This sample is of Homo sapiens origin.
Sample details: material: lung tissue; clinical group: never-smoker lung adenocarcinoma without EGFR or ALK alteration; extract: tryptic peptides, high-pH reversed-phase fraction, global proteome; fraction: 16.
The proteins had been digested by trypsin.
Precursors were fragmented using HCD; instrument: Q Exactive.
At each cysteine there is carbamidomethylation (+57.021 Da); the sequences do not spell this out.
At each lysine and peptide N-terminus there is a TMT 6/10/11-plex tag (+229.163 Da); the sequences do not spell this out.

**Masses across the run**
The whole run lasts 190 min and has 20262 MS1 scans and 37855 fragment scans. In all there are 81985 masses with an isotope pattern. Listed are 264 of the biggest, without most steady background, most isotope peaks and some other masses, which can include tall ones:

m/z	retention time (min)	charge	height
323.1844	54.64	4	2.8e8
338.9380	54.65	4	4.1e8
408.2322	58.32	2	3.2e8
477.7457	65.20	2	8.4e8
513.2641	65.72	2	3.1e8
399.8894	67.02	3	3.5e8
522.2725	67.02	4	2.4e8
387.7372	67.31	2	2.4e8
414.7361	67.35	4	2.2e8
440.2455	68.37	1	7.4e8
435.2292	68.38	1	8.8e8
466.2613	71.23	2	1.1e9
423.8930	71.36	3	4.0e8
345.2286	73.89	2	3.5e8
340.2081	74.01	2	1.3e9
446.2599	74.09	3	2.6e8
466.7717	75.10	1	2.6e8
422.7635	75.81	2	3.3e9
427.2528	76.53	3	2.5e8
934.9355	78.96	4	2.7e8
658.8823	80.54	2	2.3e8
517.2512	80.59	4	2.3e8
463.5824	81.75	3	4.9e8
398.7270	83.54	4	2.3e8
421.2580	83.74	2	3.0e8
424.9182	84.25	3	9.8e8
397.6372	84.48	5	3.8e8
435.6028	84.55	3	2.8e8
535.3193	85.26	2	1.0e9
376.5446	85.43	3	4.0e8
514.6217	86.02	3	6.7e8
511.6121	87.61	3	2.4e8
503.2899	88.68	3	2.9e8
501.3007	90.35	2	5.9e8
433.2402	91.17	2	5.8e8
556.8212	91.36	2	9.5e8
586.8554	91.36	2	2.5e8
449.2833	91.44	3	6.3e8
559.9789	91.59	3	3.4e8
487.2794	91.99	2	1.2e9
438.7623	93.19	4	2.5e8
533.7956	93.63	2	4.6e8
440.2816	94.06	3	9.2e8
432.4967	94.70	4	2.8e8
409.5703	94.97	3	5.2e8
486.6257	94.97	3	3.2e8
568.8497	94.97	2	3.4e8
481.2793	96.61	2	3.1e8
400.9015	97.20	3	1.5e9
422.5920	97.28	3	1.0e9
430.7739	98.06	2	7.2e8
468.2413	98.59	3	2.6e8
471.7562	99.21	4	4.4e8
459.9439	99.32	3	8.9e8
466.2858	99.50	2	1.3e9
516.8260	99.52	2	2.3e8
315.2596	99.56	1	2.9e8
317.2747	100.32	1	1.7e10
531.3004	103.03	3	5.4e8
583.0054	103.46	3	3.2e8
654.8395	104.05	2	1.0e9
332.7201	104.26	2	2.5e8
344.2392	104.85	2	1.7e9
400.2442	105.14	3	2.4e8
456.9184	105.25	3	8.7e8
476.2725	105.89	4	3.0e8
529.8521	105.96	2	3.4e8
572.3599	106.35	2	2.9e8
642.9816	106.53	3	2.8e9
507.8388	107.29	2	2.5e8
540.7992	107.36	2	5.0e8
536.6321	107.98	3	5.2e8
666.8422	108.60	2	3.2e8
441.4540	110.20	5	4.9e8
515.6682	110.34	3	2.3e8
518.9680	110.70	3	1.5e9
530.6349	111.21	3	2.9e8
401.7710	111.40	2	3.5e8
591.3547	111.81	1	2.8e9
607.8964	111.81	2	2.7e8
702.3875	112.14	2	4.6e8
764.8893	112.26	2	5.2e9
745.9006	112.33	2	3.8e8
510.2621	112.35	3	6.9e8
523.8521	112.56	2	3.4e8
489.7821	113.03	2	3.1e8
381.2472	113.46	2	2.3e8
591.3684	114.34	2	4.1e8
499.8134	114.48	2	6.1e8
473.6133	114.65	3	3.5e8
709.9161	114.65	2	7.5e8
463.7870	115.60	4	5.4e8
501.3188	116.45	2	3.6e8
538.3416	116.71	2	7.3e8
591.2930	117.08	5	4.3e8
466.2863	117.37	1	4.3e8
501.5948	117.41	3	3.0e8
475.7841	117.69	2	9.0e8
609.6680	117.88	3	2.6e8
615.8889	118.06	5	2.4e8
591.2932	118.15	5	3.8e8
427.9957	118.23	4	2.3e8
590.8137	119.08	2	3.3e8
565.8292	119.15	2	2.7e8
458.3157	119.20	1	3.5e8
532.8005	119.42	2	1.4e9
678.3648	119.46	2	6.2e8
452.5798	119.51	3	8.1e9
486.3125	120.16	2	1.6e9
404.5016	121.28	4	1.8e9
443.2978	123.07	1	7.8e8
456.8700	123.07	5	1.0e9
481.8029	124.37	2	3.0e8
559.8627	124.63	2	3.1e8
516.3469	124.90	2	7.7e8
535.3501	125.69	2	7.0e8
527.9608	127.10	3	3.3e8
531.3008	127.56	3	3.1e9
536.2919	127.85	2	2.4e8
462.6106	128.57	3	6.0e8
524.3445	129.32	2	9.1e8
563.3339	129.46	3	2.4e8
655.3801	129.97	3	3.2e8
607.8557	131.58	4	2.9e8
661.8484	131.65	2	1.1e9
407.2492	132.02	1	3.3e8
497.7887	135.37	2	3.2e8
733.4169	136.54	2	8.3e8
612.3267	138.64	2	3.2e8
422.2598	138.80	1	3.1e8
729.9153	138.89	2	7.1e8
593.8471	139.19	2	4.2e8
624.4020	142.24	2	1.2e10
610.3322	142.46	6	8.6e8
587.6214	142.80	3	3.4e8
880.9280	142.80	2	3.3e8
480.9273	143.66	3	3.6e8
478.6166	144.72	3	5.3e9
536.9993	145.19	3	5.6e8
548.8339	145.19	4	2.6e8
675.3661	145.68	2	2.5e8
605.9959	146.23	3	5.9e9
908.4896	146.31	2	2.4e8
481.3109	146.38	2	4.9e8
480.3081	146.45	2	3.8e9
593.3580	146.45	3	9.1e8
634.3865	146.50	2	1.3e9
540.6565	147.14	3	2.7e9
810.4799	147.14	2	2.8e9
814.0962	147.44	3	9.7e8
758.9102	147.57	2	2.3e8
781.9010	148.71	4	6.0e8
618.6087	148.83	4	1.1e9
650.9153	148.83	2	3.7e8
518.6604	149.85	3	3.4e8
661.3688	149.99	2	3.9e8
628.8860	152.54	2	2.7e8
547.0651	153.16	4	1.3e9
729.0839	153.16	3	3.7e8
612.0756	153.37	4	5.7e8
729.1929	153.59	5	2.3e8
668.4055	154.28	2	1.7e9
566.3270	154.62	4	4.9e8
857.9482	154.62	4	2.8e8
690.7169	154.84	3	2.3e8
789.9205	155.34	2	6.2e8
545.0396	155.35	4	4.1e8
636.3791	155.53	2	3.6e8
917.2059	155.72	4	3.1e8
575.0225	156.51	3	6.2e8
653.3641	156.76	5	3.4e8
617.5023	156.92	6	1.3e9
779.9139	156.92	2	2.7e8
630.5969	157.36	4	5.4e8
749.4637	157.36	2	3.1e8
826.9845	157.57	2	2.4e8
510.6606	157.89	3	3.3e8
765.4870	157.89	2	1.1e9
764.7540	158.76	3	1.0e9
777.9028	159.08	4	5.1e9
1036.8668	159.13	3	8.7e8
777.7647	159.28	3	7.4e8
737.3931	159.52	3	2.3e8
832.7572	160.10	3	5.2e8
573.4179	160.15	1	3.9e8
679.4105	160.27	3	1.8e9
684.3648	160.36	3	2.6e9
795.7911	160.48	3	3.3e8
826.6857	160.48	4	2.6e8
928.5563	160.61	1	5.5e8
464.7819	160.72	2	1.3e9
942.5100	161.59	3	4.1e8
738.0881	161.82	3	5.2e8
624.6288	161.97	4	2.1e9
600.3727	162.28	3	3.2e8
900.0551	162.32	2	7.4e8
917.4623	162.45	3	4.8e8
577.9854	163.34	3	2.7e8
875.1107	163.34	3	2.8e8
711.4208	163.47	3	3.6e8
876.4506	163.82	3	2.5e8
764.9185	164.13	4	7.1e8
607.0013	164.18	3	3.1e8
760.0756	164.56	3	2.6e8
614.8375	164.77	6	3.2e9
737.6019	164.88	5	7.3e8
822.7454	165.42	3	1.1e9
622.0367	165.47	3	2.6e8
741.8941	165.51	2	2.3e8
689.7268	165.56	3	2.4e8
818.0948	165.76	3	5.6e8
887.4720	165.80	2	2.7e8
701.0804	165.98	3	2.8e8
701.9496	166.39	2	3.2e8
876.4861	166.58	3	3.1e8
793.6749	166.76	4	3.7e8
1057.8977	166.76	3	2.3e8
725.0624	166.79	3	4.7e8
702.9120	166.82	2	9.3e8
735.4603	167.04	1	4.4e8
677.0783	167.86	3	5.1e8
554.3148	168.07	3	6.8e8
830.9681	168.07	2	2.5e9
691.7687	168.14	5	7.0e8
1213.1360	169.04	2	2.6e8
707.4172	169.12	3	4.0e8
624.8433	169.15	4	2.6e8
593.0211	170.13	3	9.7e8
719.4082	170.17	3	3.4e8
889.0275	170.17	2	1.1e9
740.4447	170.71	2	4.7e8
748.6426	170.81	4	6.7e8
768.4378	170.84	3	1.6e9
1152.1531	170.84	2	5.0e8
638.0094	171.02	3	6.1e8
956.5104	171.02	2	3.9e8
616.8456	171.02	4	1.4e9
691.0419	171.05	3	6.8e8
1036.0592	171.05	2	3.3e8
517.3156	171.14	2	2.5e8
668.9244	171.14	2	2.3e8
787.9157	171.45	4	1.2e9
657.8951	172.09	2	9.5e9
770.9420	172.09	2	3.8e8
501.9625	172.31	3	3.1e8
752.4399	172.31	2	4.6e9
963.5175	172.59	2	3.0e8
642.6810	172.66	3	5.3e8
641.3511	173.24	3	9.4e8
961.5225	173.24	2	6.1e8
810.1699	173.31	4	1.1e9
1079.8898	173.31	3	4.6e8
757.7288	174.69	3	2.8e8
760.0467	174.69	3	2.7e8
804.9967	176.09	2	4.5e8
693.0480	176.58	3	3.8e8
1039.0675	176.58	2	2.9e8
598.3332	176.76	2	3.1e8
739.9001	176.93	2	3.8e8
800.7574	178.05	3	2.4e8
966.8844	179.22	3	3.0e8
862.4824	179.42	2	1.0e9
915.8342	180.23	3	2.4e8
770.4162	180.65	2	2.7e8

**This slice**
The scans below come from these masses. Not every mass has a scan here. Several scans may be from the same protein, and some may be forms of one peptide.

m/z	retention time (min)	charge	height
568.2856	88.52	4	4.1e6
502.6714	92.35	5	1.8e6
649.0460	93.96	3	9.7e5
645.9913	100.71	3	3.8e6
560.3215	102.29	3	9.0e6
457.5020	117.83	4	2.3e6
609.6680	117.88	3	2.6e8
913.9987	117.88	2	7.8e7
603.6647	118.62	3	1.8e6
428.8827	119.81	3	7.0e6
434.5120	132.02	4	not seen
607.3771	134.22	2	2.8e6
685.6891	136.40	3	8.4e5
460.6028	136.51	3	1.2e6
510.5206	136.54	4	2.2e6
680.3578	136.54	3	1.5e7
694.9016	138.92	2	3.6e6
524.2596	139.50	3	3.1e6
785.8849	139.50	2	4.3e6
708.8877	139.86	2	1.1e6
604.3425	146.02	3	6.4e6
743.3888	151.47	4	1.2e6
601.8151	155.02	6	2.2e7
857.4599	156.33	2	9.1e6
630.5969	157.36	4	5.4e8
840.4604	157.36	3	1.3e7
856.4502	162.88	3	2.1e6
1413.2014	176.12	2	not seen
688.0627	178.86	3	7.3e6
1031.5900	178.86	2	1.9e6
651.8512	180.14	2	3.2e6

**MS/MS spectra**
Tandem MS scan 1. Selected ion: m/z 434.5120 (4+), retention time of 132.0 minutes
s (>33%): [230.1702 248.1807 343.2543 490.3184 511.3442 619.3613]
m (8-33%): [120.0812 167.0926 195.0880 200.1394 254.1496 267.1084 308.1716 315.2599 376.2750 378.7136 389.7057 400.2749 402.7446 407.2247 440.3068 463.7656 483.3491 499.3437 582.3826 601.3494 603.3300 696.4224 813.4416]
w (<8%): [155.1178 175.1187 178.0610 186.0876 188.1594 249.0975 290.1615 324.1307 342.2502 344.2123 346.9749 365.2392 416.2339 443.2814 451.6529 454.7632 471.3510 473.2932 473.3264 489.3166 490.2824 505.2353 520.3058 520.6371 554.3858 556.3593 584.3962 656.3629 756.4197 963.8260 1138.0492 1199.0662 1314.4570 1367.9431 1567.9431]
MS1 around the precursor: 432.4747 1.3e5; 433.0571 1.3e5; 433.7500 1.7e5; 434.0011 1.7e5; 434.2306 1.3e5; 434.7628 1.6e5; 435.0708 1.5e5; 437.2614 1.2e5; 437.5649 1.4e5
Proposed sequence: IPAANILGHENK
Estimated probability: 99%
Also possible: none found
Ions assigned: 376.2750: y1 | 490.3184: y2 | 619.3613: y3 | 756.4197: y4 | 378.7136: y4^2 | 813.4416: y5 | 407.2247: y5^2 | 463.7656: y6^2 | 520.3058: y7^2 | 343.2543: b1 | 440.3068: b2 | 511.3442: b3 | 582.3826: b4 | 696.4224: b5 | 473.2932: y2-NH3 | 601.3494: y3-H2O | 454.7632: y6-H2O^2 | 315.2599: a1 | 483.3491: a3 | 554.3858: a4 | 167.0926: int. GH-CO | 186.0876: int. AN | 195.0880: int. GH | 249.0975: int. HE-H2O | 267.1084: int. HE | 308.1716: int. LGH | 324.1307: int. GHE | 230.1702: cleaved tag

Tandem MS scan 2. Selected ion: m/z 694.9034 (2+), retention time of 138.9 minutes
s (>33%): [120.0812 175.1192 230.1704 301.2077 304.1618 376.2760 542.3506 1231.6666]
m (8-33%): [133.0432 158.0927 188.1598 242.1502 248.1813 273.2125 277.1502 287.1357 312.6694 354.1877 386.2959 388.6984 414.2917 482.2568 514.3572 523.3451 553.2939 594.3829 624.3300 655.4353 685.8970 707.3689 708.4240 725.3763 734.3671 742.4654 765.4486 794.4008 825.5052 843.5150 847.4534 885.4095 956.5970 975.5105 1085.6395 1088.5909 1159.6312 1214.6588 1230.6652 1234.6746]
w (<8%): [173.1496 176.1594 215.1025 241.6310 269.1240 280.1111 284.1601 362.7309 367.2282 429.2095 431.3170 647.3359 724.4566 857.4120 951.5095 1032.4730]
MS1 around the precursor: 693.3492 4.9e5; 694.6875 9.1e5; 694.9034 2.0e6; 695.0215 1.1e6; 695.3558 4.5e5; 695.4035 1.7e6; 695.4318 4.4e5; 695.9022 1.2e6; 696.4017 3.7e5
Proposed sequence: ALQISTLEER
Estimated probability: 99%
Also possible: none found
Ions assigned: 175.1192: y1 | 304.1618: y2 | 647.3359: y5 | 734.3671: y6 | 847.4534: y7 | 975.5105: y8 | 1088.5909: y9 | 301.2077: b1 | 414.2917: b2 | 542.3506: b3 | 655.4353: b4 | 742.4654: b5 | 843.5150: b6 | 956.5970: b7 | 1085.6395: b8 | 158.0927: y1-NH3 | 287.1357: y2-NH3 | 724.4566: b5-H2O | 825.5052: b6-H2O | 273.2125: a1 | 386.2959: a2 | 514.3572: a3 | 685.8970: prec-H2O^2 | 242.1502: int. LQ | 230.1704: cleaved tag
Likely co-fragmented peptide: HDAATCFVDAGNAFK (3+), giving 376.2760: y1 | 482.2568: b2 | 523.3451: y2 | 553.2939: b3 | 594.3829: y3 | 624.3300: b4 | 708.4240: y4 | 725.3763: b5 | 765.4486: y5 | 885.4095: b6 | 951.5095: y7 | 1032.4730: b7

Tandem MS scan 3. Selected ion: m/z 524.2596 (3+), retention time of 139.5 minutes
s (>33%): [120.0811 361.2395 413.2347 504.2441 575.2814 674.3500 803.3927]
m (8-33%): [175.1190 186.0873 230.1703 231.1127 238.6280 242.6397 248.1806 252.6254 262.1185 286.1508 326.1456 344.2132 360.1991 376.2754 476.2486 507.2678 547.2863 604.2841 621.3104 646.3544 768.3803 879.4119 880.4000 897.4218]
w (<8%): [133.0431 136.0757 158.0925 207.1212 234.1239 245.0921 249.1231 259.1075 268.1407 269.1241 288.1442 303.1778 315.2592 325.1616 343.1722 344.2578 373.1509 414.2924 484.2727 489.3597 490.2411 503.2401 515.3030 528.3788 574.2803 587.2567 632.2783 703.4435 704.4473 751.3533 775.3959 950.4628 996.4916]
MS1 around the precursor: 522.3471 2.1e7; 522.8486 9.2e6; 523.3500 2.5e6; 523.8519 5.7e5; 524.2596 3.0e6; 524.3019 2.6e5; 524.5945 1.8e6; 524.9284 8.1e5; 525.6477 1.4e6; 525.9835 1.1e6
Proposed sequence: NCAVEFNFGQR
Estimated probability: 99%
Also possible: none found
Ions assigned: 175.1190: y1 | 303.1778: y2 | 360.1991: y3 | 507.2678: y4 | 621.3104: y5 | 768.3803: y6 | 897.4218: y7 | 996.4916: y8 | 344.2132: b1 | 504.2441: b2 | 575.2814: b3 | 674.3500: b4 | 803.3927: b5 | 950.4628: b6 | 158.0925: y1-NH3 | 286.1508: y2-NH3 | 343.1722: y3-NH3 | 490.2411: y4-NH3 | 604.2841: y5-NH3 | 751.3533: y6-NH3 | 879.4119: y7-H2O | 880.4000: y7-NH3 | 476.2486: a2 | 547.2863: a3 | 646.3544: a4 | 775.3959: a5 | 186.0873: int. GQ | 234.1239: int. FN-CO | 262.1185: int. FN | 120.0811: imm(F) | 133.0431: imm(C(cam)) | 230.1703: cleaved tag

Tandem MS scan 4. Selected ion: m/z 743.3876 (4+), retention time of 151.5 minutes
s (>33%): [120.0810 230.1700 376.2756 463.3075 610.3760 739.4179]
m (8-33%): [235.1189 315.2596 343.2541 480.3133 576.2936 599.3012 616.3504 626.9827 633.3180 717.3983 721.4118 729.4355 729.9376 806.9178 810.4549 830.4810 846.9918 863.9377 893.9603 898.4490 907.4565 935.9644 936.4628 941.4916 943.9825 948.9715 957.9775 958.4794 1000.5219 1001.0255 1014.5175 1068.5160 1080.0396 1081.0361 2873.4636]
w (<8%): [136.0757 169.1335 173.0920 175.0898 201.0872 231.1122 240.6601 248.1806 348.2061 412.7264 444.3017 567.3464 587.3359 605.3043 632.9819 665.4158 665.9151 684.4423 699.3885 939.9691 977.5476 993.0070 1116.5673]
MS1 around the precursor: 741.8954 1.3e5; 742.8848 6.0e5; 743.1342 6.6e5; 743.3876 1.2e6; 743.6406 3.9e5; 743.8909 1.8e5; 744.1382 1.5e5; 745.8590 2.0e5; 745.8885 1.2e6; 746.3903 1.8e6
Proposed sequence: LHSQEEDFRLQNSTLMAEFSK picked at isotope +2
Estimated probability: 99%
Also possible: none found
Ions assigned: 376.2756: y1 | 463.3075: y2 | 610.3760: y3 | 739.4179: y4 | 810.4549: y5 | 941.4916: y6 | 343.2541: b1 | 480.3133: b2 | 240.6601: b2^2 | 567.3464: b3 | 348.2061: b4^2 | 412.7264: b5^2 | 1068.5160: b7 | 806.9178: b11^2 | 863.9377: b12^2 | 576.2936: b12^3 | 907.4565: b13^2 | 605.3043: b13^3 | 957.9775: b14^2 | 1014.5175: b15^2 | 1080.0396: b16^2 | 721.4118: y4-H2O | 936.4628: b6-NH3 | 898.4490: b13-H2O^2 | 948.9715: b14-H2O^2 | 315.2596: a1 | 173.0920: int. AE-CO | 201.0872: int. AE | 120.0810: imm(F) | 230.1700: cleaved tag | 958.4794: b14^2 13C

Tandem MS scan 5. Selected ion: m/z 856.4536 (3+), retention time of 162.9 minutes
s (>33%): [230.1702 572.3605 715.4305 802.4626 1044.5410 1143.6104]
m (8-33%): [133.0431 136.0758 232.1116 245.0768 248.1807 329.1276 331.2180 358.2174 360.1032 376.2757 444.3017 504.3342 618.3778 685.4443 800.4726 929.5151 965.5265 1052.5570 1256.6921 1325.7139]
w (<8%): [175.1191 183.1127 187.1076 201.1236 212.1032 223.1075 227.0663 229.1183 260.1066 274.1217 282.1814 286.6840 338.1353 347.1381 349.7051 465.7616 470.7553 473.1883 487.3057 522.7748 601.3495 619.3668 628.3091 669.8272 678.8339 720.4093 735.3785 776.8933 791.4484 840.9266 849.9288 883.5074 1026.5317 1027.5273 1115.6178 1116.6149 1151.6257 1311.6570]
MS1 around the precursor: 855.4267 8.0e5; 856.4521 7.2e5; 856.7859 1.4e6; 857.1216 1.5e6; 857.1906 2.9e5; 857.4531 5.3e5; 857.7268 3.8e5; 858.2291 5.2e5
Proposed sequence: TLQLDEDVLCVSYSPNQK
Estimated probability: 99%
Also possible: none found
Ions assigned: 376.2757: y1 | 504.3342: y2 | 618.3778: y3 | 715.4305: y4 | 358.2174: y4^2 | 802.4626: y5 | 965.5265: y6 | 1052.5570: y7 | 1151.6257: y8 | 1311.6570: y9 | 331.2180: b1 | 444.3017: b2 | 572.3605: b3 | 685.4443: b4 | 800.4726: b5 | 929.5151: b6 | 1044.5410: b7 | 1143.6104: b8 | 1256.6921: b9 | 487.3057: y2-NH3 | 601.3495: y3-NH3 | 349.7051: y4-NH3^2 | 1026.5317: b7-H2O | 1115.6178: a8 | 187.1076: int. VS | 201.1236: int. LD-CO | 212.1032: int. PN | 227.0663: int. DE-H2O | 229.1183: int. LD | 232.1116: int. CV-CO | 245.0768: int. DE | 260.1066: int. CV | 274.1217: int. LC | 329.1276: int. CVS-H2O | 338.1353: int. SYS | 347.1381: int. CVS | 360.1032: int. DED | 473.1883: int. LDED | 133.0431: imm(C(cam)) | 136.0758: imm(Y) | 230.1702: cleaved tag | 1027.5273: b7-H2O 13C | 1116.6149: a8 13C

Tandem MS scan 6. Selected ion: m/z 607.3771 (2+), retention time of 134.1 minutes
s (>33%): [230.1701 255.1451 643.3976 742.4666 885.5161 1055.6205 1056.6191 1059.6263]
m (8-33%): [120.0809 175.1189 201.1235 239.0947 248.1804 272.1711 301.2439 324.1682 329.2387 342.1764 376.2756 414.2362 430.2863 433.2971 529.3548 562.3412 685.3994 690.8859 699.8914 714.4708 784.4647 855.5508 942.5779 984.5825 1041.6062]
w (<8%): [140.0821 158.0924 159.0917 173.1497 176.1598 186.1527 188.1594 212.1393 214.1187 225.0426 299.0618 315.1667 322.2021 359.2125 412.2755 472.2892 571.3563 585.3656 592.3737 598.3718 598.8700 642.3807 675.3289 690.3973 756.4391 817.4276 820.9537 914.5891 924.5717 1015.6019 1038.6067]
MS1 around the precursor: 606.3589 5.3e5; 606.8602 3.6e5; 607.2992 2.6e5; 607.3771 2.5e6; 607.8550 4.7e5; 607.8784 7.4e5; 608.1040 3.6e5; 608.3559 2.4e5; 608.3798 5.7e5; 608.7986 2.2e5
Proposed sequence: VTVNVLSPR
Estimated probability: 99%
Also possible: none found
Ions assigned: 175.1189: y1 | 272.1711: y2 | 472.2892: y4 | 571.3563: y5 | 685.3994: y6 | 784.4647: y7 | 885.5161: y8 | 329.2387: b1 | 430.2863: b2 | 529.3548: b3 | 643.3976: b4 | 742.4666: b5 | 855.5508: b6 | 942.5779: b7 | 158.0924: y1-NH3 | 255.1451: y2-NH3 | 342.1764: y3-NH3 | 412.2755: b2-H2O | 924.5717: b7-H2O | 301.2439: a1 | 714.4708: a5 | 914.5891: a7 | 598.3718: prec-H2O^2 | 598.8700: prec-NH3^2 | 201.1235: int. TV | 214.1187: int. VN | 315.1667: int. TVN | 414.2362: int. TVNV | 230.1701: cleaved tag

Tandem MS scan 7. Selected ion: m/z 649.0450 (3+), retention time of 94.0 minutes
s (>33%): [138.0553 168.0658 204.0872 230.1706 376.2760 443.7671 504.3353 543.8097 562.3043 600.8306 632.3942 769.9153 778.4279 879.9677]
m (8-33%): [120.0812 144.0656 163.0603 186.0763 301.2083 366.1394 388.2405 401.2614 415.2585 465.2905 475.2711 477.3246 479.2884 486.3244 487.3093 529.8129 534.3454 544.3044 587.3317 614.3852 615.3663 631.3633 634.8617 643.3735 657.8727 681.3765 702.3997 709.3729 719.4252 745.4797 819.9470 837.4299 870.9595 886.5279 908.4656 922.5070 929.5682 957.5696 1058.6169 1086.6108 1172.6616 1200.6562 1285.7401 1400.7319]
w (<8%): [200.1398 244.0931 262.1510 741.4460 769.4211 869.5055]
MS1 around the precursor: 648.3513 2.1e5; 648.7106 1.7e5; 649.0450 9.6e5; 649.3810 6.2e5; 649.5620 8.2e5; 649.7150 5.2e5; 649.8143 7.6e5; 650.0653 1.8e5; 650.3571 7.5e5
Proposed sequence: RTVTAAGAENIQQK
Estimated probability: 99%
Also possible: none found
Ions assigned: 376.2760: y1 | 504.3353: y2 | 632.3942: y3 | 745.4797: y4 | 415.2585: b6^2 | 886.5279: b7 | 443.7671: b7^2 | 957.5696: b8 | 479.2884: b8^2 | 1086.6108: b9 | 543.8097: b9^2 | 1200.6562: b10 | 600.8306: b10^2 | 486.3244: y2-H2O | 614.3852: y3-H2O | 615.3663: y3-NH3 | 741.4460: b5-NH3 | 869.5055: b7-NH3 | 929.5682: a8 | 1058.6169: a9 | 1172.6616: a10 | 643.3735: prec-NH3^3 | 230.1706: cleaved tag

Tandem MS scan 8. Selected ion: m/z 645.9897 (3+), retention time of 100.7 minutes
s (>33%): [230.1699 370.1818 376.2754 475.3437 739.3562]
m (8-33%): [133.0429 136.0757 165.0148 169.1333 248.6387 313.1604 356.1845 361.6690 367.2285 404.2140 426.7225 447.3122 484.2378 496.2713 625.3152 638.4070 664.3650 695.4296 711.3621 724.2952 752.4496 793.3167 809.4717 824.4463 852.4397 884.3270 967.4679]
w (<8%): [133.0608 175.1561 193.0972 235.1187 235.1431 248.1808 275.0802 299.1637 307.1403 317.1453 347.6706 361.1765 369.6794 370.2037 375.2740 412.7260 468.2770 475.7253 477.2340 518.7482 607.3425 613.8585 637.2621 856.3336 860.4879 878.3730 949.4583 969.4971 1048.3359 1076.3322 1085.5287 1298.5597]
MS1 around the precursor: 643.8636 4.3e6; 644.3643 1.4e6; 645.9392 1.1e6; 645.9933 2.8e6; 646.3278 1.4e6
Proposed sequence: HEQ(deam)NIDCGGGYVK
Estimated probability: 98%
Also possible: none found
Ions assigned: 376.2754: y1 | 475.3437: y2 | 638.4070: y3 | 695.4296: y4 | 752.4496: y5 | 809.4717: y6 | 969.4971: y7 | 367.2285: b1 | 496.2713: b2 | 248.6387: b2^2 | 625.3152: b3 | 313.1604: b3^2 | 739.3562: b4 | 370.1818: b4^2 | 852.4397: b5 | 426.7225: b5^2 | 967.4679: b6 | 484.2378: b6^2 | 1298.5597: b10 | 361.1765: b4-H2O^2 | 361.6690: b4-NH3^2 | 949.4583: b6-H2O | 475.7253: b6-NH3^2 | 468.2770: a2 | 711.3621: a4 | 824.4463: a5 | 275.0802: int. CGG | 133.0429: imm(C(cam)) | 136.0757: imm(Y) | 230.1699: cleaved tag

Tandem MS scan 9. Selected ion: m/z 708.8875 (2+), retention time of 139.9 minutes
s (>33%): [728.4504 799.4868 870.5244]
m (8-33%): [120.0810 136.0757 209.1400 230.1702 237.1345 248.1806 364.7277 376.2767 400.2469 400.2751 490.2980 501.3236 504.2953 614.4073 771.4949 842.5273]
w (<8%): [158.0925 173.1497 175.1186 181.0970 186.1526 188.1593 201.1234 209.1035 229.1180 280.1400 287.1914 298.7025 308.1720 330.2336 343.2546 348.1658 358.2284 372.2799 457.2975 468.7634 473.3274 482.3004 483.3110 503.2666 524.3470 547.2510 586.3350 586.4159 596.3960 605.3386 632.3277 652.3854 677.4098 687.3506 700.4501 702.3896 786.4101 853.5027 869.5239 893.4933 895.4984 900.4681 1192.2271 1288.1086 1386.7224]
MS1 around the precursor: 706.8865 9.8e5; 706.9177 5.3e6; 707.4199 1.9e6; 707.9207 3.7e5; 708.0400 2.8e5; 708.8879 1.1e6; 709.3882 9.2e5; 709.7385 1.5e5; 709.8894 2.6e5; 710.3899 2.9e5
Proposed sequence: GITINAAHVEY
Estimated probability: 99%
Also possible: none found
Ions assigned: 547.2510: y4 | 287.1914: b1 | 400.2751: b2 | 501.3236: b3 | 614.4073: b4 | 728.4504: b5 | 799.4868: b6 | 870.5244: b7 | 504.2953: b8^2 | 483.3110: b3-H2O | 596.3960: b4-H2O | 853.5027: b7-NH3 | 372.2799: a2 | 473.3274: a3 | 586.4159: a4 | 771.4949: a6 | 842.5273: a7 | 201.1234: int. VE-CO | 209.1035: int. AH | 209.1400: int. HV-CO | 229.1180: int. VE | 237.1345: int. HV | 280.1400: int. AAH | 308.1720: int. AHV | 136.0757: imm(Y) | 230.1702: cleaved tag

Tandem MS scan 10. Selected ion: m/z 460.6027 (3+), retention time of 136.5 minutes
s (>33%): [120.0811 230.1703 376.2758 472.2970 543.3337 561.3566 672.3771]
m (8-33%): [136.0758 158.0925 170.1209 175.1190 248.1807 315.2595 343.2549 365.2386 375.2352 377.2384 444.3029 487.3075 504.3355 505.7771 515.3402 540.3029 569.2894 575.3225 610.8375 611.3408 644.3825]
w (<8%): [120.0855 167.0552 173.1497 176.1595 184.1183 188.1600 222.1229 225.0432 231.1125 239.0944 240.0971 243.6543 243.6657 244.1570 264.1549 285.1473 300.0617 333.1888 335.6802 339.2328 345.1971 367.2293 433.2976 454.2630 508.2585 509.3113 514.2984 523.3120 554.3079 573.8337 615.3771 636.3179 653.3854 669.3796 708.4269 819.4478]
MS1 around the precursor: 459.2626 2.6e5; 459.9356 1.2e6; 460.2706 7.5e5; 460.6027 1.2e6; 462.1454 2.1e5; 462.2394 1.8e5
Proposed sequence: LEAEFGQK
Estimated probability: 99%
Also possible: none found
Ions assigned: 376.2758: y1 | 504.3355: y2 | 561.3566: y3 | 708.4269: y4 | 343.2549: b1 | 472.2970: b2 | 543.3337: b3 | 672.3771: b4 | 819.4478: b5 | 487.3075: y2-NH3 | 244.1570: y2-NH3^2 | 315.2595: a1 | 444.3029: a2 | 515.3402: a3 | 644.3825: a4 | 120.0811: imm(F) | 230.1703: cleaved tag

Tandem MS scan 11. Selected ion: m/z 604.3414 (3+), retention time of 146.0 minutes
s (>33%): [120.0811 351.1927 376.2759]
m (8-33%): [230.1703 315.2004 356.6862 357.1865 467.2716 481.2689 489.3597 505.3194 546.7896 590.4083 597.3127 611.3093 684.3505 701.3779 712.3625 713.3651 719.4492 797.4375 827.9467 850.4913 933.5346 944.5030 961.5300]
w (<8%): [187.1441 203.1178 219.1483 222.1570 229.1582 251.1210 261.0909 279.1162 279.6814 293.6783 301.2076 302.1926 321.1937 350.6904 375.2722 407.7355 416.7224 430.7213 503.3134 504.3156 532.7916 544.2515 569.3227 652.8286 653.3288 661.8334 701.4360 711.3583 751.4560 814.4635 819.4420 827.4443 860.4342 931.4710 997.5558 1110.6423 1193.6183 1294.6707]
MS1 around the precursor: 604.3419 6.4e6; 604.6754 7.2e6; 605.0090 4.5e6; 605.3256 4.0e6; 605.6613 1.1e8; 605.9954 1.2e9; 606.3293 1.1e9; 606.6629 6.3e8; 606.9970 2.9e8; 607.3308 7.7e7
Proposed sequence: AREDIFMETLK
Estimated probability: 99%
Also possible: none found
Ions assigned: 376.2759: y1 | 489.3597: y2 | 590.4083: y3 | 719.4492: y4 | 850.4913: y5 | 997.5558: y6 | 1110.6423: y7 | 301.2076: b1 | 229.1582: b2^2 | 293.6783: b3^2 | 701.3779: b4 | 351.1927: b4^2 | 814.4635: b5 | 407.7355: b5^2 | 961.5300: b6 | 481.2689: b6^2 | 546.7896: b7^2 | 611.3093: b8^2 | 661.8334: b9^2 | 701.4360: y4-H2O | 569.3227: b3-NH3 | 684.3505: b4-NH3 | 797.4375: b5-NH3 | 944.5030: b6-NH3 | 652.8286: b9-H2O^2 | 933.5346: a6 | 251.1210: int. FM-CO | 261.0909: int. ME | 279.1162: int. FM | 120.0811: imm(F) | 230.1703: cleaved tag

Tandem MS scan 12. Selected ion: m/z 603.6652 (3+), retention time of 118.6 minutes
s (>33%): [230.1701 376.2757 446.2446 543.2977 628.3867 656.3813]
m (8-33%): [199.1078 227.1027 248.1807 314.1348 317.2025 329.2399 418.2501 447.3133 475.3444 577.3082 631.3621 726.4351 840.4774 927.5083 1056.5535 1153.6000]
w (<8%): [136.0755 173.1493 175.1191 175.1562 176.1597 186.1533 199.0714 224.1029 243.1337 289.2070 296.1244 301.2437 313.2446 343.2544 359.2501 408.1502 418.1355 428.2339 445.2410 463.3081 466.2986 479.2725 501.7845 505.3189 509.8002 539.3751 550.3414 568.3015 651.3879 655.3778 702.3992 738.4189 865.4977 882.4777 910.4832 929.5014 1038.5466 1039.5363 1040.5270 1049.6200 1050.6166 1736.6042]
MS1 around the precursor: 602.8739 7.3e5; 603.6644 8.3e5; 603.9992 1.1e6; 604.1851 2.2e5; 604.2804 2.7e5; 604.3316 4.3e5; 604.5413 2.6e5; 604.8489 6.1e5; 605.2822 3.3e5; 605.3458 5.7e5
Proposed sequence: SEPIPESND(-h2o)GPVK
Estimated probability: 85%
Also possible: none found
Ions assigned: 376.2757: y1 | 475.3444: y2 | 726.4351: y5 | 840.4774: y6 | 927.5083: y7 | 1056.5535: y8 | 1153.6000: y9 | 577.3082: y9^2 | 317.2025: b1 | 446.2446: b2 | 543.2977: b3 | 656.3813: b4 | 882.4777: b6 | 359.2501: y1-NH3 | 910.4832: y7-NH3 | 1038.5466: y8-H2O | 568.3015: y9-H2O^2 | 428.2339: b2-H2O | 289.2070: a1 | 418.2501: a2 | 628.3867: a4 | 199.1078: int. EP-CO | 227.1027: int. EP | 296.1244: int. PES-H2O | 314.1348: int. PES | 230.1701: cleaved tag

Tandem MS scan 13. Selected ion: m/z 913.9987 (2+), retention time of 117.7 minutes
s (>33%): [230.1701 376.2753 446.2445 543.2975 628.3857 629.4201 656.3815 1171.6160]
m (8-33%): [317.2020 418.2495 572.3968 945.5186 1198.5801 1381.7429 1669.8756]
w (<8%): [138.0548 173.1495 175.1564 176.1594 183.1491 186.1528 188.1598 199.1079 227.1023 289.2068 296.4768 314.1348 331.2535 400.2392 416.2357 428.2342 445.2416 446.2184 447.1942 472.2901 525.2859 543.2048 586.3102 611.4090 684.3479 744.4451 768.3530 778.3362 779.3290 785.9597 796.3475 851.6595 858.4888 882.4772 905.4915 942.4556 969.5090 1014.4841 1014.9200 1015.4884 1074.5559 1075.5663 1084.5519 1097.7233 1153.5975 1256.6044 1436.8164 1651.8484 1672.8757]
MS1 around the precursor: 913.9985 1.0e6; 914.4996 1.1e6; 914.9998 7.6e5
Compared with scan 12, the neutral mass is about 18.01 Da heavier. Recurring here: that scan's b1, b2, b3, b4, b6 and y1. Shifted by that mass: scan 12's y5 to 744.4451, y6 to 858.4888, y7 to 945.5186, y8 to 1074.5559, y9 to 1171.6160.
Proposed sequence: SEPIPESNDGPVK
Estimated probability: 99%
Also possible: none found
Ions assigned: 376.2753: y1 | 572.3968: y3 | 629.4201: y4 | 744.4451: y5 | 858.4888: y6 | 945.5186: y7 | 1074.5559: y8 | 1171.6160: y9 | 586.3102: y9^2 | 1381.7429: y11 | 317.2020: b1 | 446.2445: b2 | 543.2975: b3 | 656.3815: b4 | 882.4772: b6 | 969.5090: b7 | 1198.5801: b9 | 611.4090: y4-H2O | 1153.5975: y9-H2O | 428.2342: b2-H2O | 525.2859: b3-H2O | 289.2068: a1 | 418.2495: a2 | 628.3857: a4 | 905.4915: prec-NH3^2 | 199.1079: int. EP-CO | 227.1023: int. EP | 314.1348: int. PES | 543.2048: int. PESND | 230.1701: cleaved tag | 1075.5663: y8 13C

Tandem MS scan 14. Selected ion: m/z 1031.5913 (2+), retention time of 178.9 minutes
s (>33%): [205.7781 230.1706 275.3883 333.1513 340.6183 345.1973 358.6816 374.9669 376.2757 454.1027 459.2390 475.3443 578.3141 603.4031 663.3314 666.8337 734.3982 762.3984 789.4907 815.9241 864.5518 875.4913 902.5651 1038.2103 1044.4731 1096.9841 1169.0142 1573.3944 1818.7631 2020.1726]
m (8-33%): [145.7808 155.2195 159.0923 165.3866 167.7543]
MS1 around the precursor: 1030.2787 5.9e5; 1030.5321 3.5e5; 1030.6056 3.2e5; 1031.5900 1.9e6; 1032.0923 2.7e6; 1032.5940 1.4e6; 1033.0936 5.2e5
Proposed sequence: DNFGVLGLDLWQVK
Estimated probability: 99%
Also possible: none found
Ions assigned: 376.2757: y1 | 475.3443: y2 | 603.4031: y3 | 902.5651: y5 | 345.1973: b1 | 459.2390: b2 | 663.3314: b4 | 762.3984: b5 | 578.3141: a3 | 159.0923: imm(W) | 230.1706: cleaved tag

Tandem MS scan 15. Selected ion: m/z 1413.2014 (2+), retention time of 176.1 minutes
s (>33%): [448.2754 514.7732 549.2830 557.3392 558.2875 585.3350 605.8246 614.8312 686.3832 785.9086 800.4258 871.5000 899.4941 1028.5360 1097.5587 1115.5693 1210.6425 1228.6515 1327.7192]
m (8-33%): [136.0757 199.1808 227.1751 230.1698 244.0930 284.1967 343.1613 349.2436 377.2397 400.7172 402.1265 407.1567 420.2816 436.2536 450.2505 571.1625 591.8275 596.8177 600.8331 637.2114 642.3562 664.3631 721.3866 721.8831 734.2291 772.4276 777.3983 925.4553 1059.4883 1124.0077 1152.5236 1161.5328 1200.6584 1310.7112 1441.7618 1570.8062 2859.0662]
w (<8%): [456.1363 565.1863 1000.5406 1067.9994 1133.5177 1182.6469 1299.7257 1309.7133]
Proposed sequence: FAHTNVESLVNEYDDNGEGIILF
Estimated probability: 99%
Also possible: none found
Ions assigned: 377.2397: b1 | 448.2754: b2 | 585.3350: b3 | 686.3832: b4 | 800.4258: b5 | 899.4941: b6 | 1028.5360: b7 | 1115.5693: b8 | 1228.6515: b9 | 1327.7192: b10 | 1441.7618: b11 | 721.3866: b11^2 | 1570.8062: b12 | 785.9086: b12^2 | 1067.9994: b17^2 | 1097.5587: b8-H2O | 1210.6425: b9-H2O | 1309.7133: b10-H2O | 777.3983: b12-NH3^2 | 1059.4883: b17-NH3^2 | 1124.0077: b18-NH3^2 | 1152.5236: b19-NH3^2 | 349.2436: a1 | 420.2816: a2 | 557.3392: a3 | 772.4276: a5 | 871.5000: a6 | 1000.5406: a7 | 1200.6584: a9 | 1299.7257: a10 | 199.1808: int. II-CO | 227.1751: int. II | 244.0930: int. NE | 284.1967: int. GII | 343.1613: int. NVE | 402.1265: int. DDNG | 407.1567: int. NEY | 136.0757: imm(Y) | 230.1698: cleaved tag | 721.8831: b11^2 13C | 1310.7112: b10-H2O 13C

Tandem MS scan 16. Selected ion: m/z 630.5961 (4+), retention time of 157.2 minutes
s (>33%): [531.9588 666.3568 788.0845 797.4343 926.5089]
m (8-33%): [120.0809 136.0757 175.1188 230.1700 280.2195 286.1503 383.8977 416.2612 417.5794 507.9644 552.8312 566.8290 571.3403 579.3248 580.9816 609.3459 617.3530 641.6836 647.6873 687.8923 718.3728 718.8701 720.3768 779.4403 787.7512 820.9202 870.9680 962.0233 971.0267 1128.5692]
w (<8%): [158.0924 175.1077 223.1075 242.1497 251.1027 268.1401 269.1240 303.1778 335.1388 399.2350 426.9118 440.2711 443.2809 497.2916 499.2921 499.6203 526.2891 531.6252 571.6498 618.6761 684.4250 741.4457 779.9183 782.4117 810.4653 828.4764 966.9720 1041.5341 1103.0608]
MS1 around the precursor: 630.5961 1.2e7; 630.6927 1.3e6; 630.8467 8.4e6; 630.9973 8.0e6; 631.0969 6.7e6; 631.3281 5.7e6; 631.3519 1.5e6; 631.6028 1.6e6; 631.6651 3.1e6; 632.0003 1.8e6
Proposed sequence: KYEGGRELSDFISYLQR
Estimated probability: 99%
Also possible: none found
Ions assigned: 175.1188: y1 | 303.1778: y2 | 416.2612: y3 | 579.3248: y4 | 666.3568: y5 | 779.4403: y6 | 926.5089: y7 | 1041.5341: y8 | 1128.5692: y9 | 820.9202: y14^2 | 966.9720: y16^2 | 440.2711: b3^2 | 497.2916: b5^2 | 383.8977: b6^3 | 426.9118: b7^3 | 797.4343: b10^2 | 531.9588: b10^3 | 870.9680: b11^2 | 580.9816: b11^3 | 618.6761: b12^3 | 971.0267: b13^2 | 647.6873: b13^3 | 158.0924: y1-NH3 | 286.1503: y2-NH3 | 399.2350: y3-NH3 | 566.8290: b6-NH3^2 | 687.8923: b8-NH3^2 | 962.0233: b13-H2O^2 | 223.1075: int. SY-CO | 242.1497: int. LQ | 251.1027: int. SY | 120.0809: imm(F) | 136.0757: imm(Y) | 230.1700: cleaved tag

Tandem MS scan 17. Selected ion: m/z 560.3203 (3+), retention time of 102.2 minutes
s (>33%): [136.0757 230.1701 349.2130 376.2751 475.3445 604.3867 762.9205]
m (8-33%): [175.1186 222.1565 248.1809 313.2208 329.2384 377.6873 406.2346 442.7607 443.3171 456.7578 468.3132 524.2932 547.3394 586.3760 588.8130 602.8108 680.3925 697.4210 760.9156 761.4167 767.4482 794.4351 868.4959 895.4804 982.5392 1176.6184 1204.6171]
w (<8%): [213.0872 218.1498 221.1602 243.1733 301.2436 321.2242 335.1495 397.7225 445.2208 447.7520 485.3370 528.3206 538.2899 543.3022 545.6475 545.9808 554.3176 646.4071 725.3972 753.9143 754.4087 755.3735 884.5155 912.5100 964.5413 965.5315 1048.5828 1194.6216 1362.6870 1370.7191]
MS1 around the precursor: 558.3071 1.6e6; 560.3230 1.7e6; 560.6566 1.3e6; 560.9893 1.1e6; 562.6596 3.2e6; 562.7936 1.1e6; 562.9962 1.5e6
Proposed sequence: VRPDNTYEVK
Estimated probability: 99%
Also possible: none found
Ions assigned: 376.2751: y1 | 475.3445: y2 | 604.3867: y3 | 767.4482: y4 | 868.4959: y5 | 982.5392: y6 | 1194.6216: y8 | 329.2384: b1 | 485.3370: b2 | 243.1733: b2^2 | 697.4210: b4 | 349.2130: b4^2 | 406.2346: b5^2 | 912.5100: b6 | 456.7578: b6^2 | 538.2899: b7^2 | 1204.6171: b8 | 602.8108: b8^2 | 586.3760: y3-H2O | 1176.6184: y8-H2O | 588.8130: y8-H2O^2 | 468.3132: b2-NH3 | 680.3925: b4-NH3 | 794.4351: b5-NH3 | 397.7225: b5-NH3^2 | 895.4804: b6-NH3 | 447.7520: b6-H2O^2 | 301.2436: a1 | 884.5155: a6 | 554.3176: prec-H2O^3 | 213.0872: int. PD | 136.0757: imm(Y) | 230.1701: cleaved tag

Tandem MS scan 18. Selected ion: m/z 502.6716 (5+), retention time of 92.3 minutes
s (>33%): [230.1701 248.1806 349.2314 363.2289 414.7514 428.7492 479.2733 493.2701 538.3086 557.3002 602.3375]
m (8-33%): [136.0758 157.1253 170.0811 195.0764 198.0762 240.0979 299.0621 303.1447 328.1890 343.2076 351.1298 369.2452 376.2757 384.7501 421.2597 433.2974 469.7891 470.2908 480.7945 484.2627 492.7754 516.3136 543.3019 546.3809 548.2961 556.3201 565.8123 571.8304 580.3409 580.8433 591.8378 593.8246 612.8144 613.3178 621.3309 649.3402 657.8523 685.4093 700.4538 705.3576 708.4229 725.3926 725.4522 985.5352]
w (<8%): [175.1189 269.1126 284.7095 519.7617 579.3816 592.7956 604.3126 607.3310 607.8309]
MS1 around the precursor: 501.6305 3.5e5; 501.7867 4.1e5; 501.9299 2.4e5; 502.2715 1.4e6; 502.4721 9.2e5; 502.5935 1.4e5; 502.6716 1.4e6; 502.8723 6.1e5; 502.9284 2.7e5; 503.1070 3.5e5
Proposed sequence: RPLEMEQQQAYRPEM(ox)K picked at isotope +1
Estimated probability: 55%
Also possible: RPLEMEQQQAYRP(ox)EMK picked at isotope +1 (5%)
The peaks do not settle the modification site.
Ions assigned for the first candidate: 376.2757: y1 | 725.4522: b4 | 363.2289: b4^2 | 428.7492: b5^2 | 985.5352: b6 | 493.2701: b6^2 | 557.3002: b7^2 | 621.3309: b8^2 | 685.4093: y4-CH4SO | 579.3816: b3-NH3 | 708.4229: b4-NH3 | 484.2627: b6-H2O^2 | 548.2961: b7-H2O^2 | 612.8144: b8-NH3^2 | 136.0758: imm(Y) | 230.1701: cleaved tag | 613.3178: b8-NH3^2 13C

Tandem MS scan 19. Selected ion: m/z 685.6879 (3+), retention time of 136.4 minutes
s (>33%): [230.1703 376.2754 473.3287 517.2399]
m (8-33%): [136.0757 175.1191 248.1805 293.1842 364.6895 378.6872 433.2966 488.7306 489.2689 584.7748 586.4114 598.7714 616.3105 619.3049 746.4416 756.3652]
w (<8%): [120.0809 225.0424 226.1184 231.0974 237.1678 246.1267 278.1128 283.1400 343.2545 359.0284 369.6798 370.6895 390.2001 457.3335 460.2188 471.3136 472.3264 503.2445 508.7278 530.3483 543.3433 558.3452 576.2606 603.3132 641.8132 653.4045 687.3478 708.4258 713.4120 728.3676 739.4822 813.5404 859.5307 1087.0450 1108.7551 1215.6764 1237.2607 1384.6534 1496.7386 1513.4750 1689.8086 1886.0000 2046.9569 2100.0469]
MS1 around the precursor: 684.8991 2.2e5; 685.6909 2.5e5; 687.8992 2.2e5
Proposed sequence: CVNH(ox)YGGYLCLPK
Estimated probability: 70%
Also possible: none found
Ions assigned: 376.2754: y1 | 473.3287: y2 | 237.1678: y2^2 | 586.4114: y3 | 746.4416: y4 | 859.5307: y5 | 390.2001: b1 | 489.2689: b2 | 603.3132: b3 | 756.3652: b4 | 378.6872: b4^2 | 460.2188: b5^2 | 488.7306: b6^2 | 517.2399: b7^2 | 598.7714: b8^2 | 369.6798: b4-H2O^2 | 508.7278: b7-NH3^2 | 728.3676: a4 | 278.1128: int. YGG | 136.0757: imm(Y) | 230.1703: cleaved tag

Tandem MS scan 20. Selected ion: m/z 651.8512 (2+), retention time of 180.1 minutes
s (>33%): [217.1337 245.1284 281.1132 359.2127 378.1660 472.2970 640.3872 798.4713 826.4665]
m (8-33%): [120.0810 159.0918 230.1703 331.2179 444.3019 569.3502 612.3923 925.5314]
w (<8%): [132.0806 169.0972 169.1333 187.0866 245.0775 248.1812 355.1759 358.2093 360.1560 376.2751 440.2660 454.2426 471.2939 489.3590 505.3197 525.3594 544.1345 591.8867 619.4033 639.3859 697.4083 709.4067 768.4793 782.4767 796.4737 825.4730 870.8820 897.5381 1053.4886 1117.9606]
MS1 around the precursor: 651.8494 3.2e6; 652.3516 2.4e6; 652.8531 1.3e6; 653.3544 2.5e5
Proposed sequence: EIPAWVPFD
Estimated probability: 99%
Also possible: none found
Ions assigned: 281.1132: y2 | 378.1660: y3 | 359.2127: b1 | 472.2970: b2 | 569.3502: b3 | 640.3872: b4 | 826.4665: b5 | 925.5314: b6 | 360.1560: y3-H2O | 331.2179: a1 | 444.3019: a2 | 612.3923: a4 | 798.4713: a5 | 897.5381: a6 | 169.0972: int. PA | 217.1337: int. PF-CO | 245.1284: int. PF | 355.1759: int. PAW | 454.2426: int. PAWV | 120.0810: imm(F) | 159.0918: imm(W) | 230.1703: cleaved tag

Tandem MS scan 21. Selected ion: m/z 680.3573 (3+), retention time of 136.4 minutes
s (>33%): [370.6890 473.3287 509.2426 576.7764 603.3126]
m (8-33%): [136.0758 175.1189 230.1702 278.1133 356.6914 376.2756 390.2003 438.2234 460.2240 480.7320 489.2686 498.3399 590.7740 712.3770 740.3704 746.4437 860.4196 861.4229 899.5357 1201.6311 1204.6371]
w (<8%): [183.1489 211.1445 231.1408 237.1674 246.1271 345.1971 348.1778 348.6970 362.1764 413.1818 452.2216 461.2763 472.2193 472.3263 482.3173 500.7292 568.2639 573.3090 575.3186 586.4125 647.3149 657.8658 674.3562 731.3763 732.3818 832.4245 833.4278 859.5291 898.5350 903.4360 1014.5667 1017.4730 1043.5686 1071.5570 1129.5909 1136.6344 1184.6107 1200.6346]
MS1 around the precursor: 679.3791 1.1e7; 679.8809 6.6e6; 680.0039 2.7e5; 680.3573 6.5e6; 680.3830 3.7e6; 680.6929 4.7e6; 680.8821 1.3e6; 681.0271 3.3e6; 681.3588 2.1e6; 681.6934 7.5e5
Proposed sequence: CVNHYGGYLCLPK
Estimated probability: 99%
Also possible: none found
Ions assigned: 376.2756: y1 | 473.3287: y2 | 237.1674: y2^2 | 586.4125: y3 | 746.4437: y4 | 859.5291: y5 | 1136.6344: y8 | 390.2003: b1 | 489.2686: b2 | 603.3126: b3 | 740.3704: b4 | 370.6890: b4^2 | 903.4360: b5 | 452.2216: b5^2 | 480.7320: b6^2 | 1017.4730: b7 | 509.2426: b7^2 | 590.7740: b8^2 | 647.3149: b9^2 | 362.1764: b4-NH3^2 | 472.2193: b6-NH3^2 | 500.7292: b7-NH3^2 | 461.2763: a2 | 575.3186: a3 | 712.3770: a4 | 674.3562: prec-H2O^3 | 183.1489: int. LP-CO | 211.1445: int. LP | 278.1133: int. YGG | 136.0758: imm(Y) | 230.1702: cleaved tag
Likely co-fragmented peptide: DDITGEPLIR (2+), giving 175.1189: y1 | 460.2240: b2 | 498.3399: y4 | 573.3090: b3 | 731.3763: b5 | 860.4196: b6 | 898.5350: y8

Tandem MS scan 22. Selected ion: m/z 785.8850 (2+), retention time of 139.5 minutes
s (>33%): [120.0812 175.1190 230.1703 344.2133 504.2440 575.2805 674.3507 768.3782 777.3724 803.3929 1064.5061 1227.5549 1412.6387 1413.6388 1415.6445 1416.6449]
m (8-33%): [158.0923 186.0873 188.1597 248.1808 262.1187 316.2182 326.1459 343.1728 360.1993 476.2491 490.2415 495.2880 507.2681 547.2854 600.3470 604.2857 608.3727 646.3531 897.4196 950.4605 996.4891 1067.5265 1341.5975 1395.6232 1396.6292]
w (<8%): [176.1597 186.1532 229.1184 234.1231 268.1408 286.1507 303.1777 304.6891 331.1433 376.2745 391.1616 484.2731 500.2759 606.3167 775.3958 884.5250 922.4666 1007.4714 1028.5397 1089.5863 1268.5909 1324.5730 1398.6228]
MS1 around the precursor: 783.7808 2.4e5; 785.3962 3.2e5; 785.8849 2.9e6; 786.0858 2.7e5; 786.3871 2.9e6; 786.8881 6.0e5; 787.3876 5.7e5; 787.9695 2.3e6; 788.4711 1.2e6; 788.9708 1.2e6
The same neutral mass as scan 3, in a different charge state and at about the same time. Recurring here: that scan's b6, y1, y2, y3, y4, y6, y7 and y8.
Proposed sequence: NCAVEFNFGQR
Estimated probability: 99%
Also possible: none found
Ions assigned: 175.1190: y1 | 303.1777: y2 | 360.1993: y3 | 507.2681: y4 | 768.3782: y6 | 897.4196: y7 | 996.4891: y8 | 1067.5265: y9 | 1227.5549: y10 | 344.2133: b1 | 504.2440: b2 | 575.2805: b3 | 674.3507: b4 | 803.3929: b5 | 950.4605: b6 | 1064.5061: b7 | 1268.5909: b9 | 158.0923: y1-NH3 | 286.1507: y2-NH3 | 343.1728: y3-NH3 | 490.2415: y4-NH3 | 604.2857: y5-NH3 | 316.2182: a1 | 476.2491: a2 | 547.2854: a3 | 646.3531: a4 | 775.3958: a5 | 922.4666: a6 | 777.3724: prec-NH3^2 | 186.0873: int. GQ | 229.1184: int. VE | 234.1231: int. FN-CO | 262.1187: int. FN | 331.1433: int. CAV | 391.1616: int. EFN | 120.0812: imm(F) | 230.1703: cleaved tag

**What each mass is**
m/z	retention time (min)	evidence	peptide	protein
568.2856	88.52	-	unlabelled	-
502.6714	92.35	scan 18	RPLEMEQQQAYRPEM(ox)K picked at isotope +1 (uncertain)	HNRNPUL1, if the peptide is right
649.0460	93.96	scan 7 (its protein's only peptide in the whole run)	RTVTAAGAENIQQK	PDS5A (rests on one peptide)
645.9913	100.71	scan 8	HEQ(deam)NIDCGGGYVK	CALR
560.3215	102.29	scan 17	VRPDNTYEVK	CALR
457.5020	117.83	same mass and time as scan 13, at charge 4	SEPIPESNDGPVK	PDIA3
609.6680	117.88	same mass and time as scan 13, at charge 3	SEPIPESNDGPVK	PDIA3
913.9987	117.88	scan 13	SEPIPESNDGPVK	PDIA3
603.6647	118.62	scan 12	SEPIPESND(-h2o)GPVK	PDIA3
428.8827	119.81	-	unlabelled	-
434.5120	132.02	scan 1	IPAANILGHENK	IVD
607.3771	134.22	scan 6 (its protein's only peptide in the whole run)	VTVNVLSPR	ICAM1 (rests on one peptide)
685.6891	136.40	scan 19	CVNH(ox)YGGYLCLPK (uncertain)	EFEMP1, if the peptide is right
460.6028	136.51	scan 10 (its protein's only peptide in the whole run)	LEAEFGQK	SCLY (rests on one peptide)
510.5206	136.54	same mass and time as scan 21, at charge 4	CVNHYGGYLCLPK	EFEMP1
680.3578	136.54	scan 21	CVNHYGGYLCLPK	EFEMP1
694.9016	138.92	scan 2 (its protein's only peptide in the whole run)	ALQISTLEER	NAA16 (rests on one peptide)
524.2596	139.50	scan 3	NCAVEFNFGQR	HNRNPUL1
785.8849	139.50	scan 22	NCAVEFNFGQR	HNRNPUL1
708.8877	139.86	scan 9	GITINAAHVEY	TUFM
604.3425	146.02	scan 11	AREDIFMETLK	AZGP1
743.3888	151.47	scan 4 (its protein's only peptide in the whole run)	LHSQEEDFRLQNSTLMAEFSK picked at isotope +2	GRIPAP1 (rests on one peptide)
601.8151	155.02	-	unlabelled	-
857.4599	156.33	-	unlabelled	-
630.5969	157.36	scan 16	KYEGGRELSDFISYLQR	PDIA3
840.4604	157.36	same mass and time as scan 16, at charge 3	KYEGGRELSDFISYLQR	PDIA3
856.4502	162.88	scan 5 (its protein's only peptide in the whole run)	TLQLDEDVLCVSYSPNQK	WDR3 (rests on one peptide)
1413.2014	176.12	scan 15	FAHTNVESLVNEYDDNGEGIILF	PDIA3
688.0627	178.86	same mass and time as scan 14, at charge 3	DNFGVLGLDLWQVK	CALR
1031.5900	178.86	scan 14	DNFGVLGLDLWQVK	CALR
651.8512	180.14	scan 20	EIPAWVPFD	AZGP1

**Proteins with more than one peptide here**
- Scans 8, 14 and 17: 3 peptides of Calreticulin (CALR, P27797). These scans cover residues 99-111, 176-185 and 309-322 of its 417 residues.
- Scans 11 and 20: 2 peptides of Zinc-alpha-2-glycoprotein (AZGP1, P25311). These scans cover residues 92-102 and 150-158 of its 298 residues.
- Scans 12, 13, 15 and 16: 3 peptides of Protein disulfide-isomerase A3 (PDIA3, P30101). These scans cover residues 184-206, 367-379 and 466-482 of its 505 residues.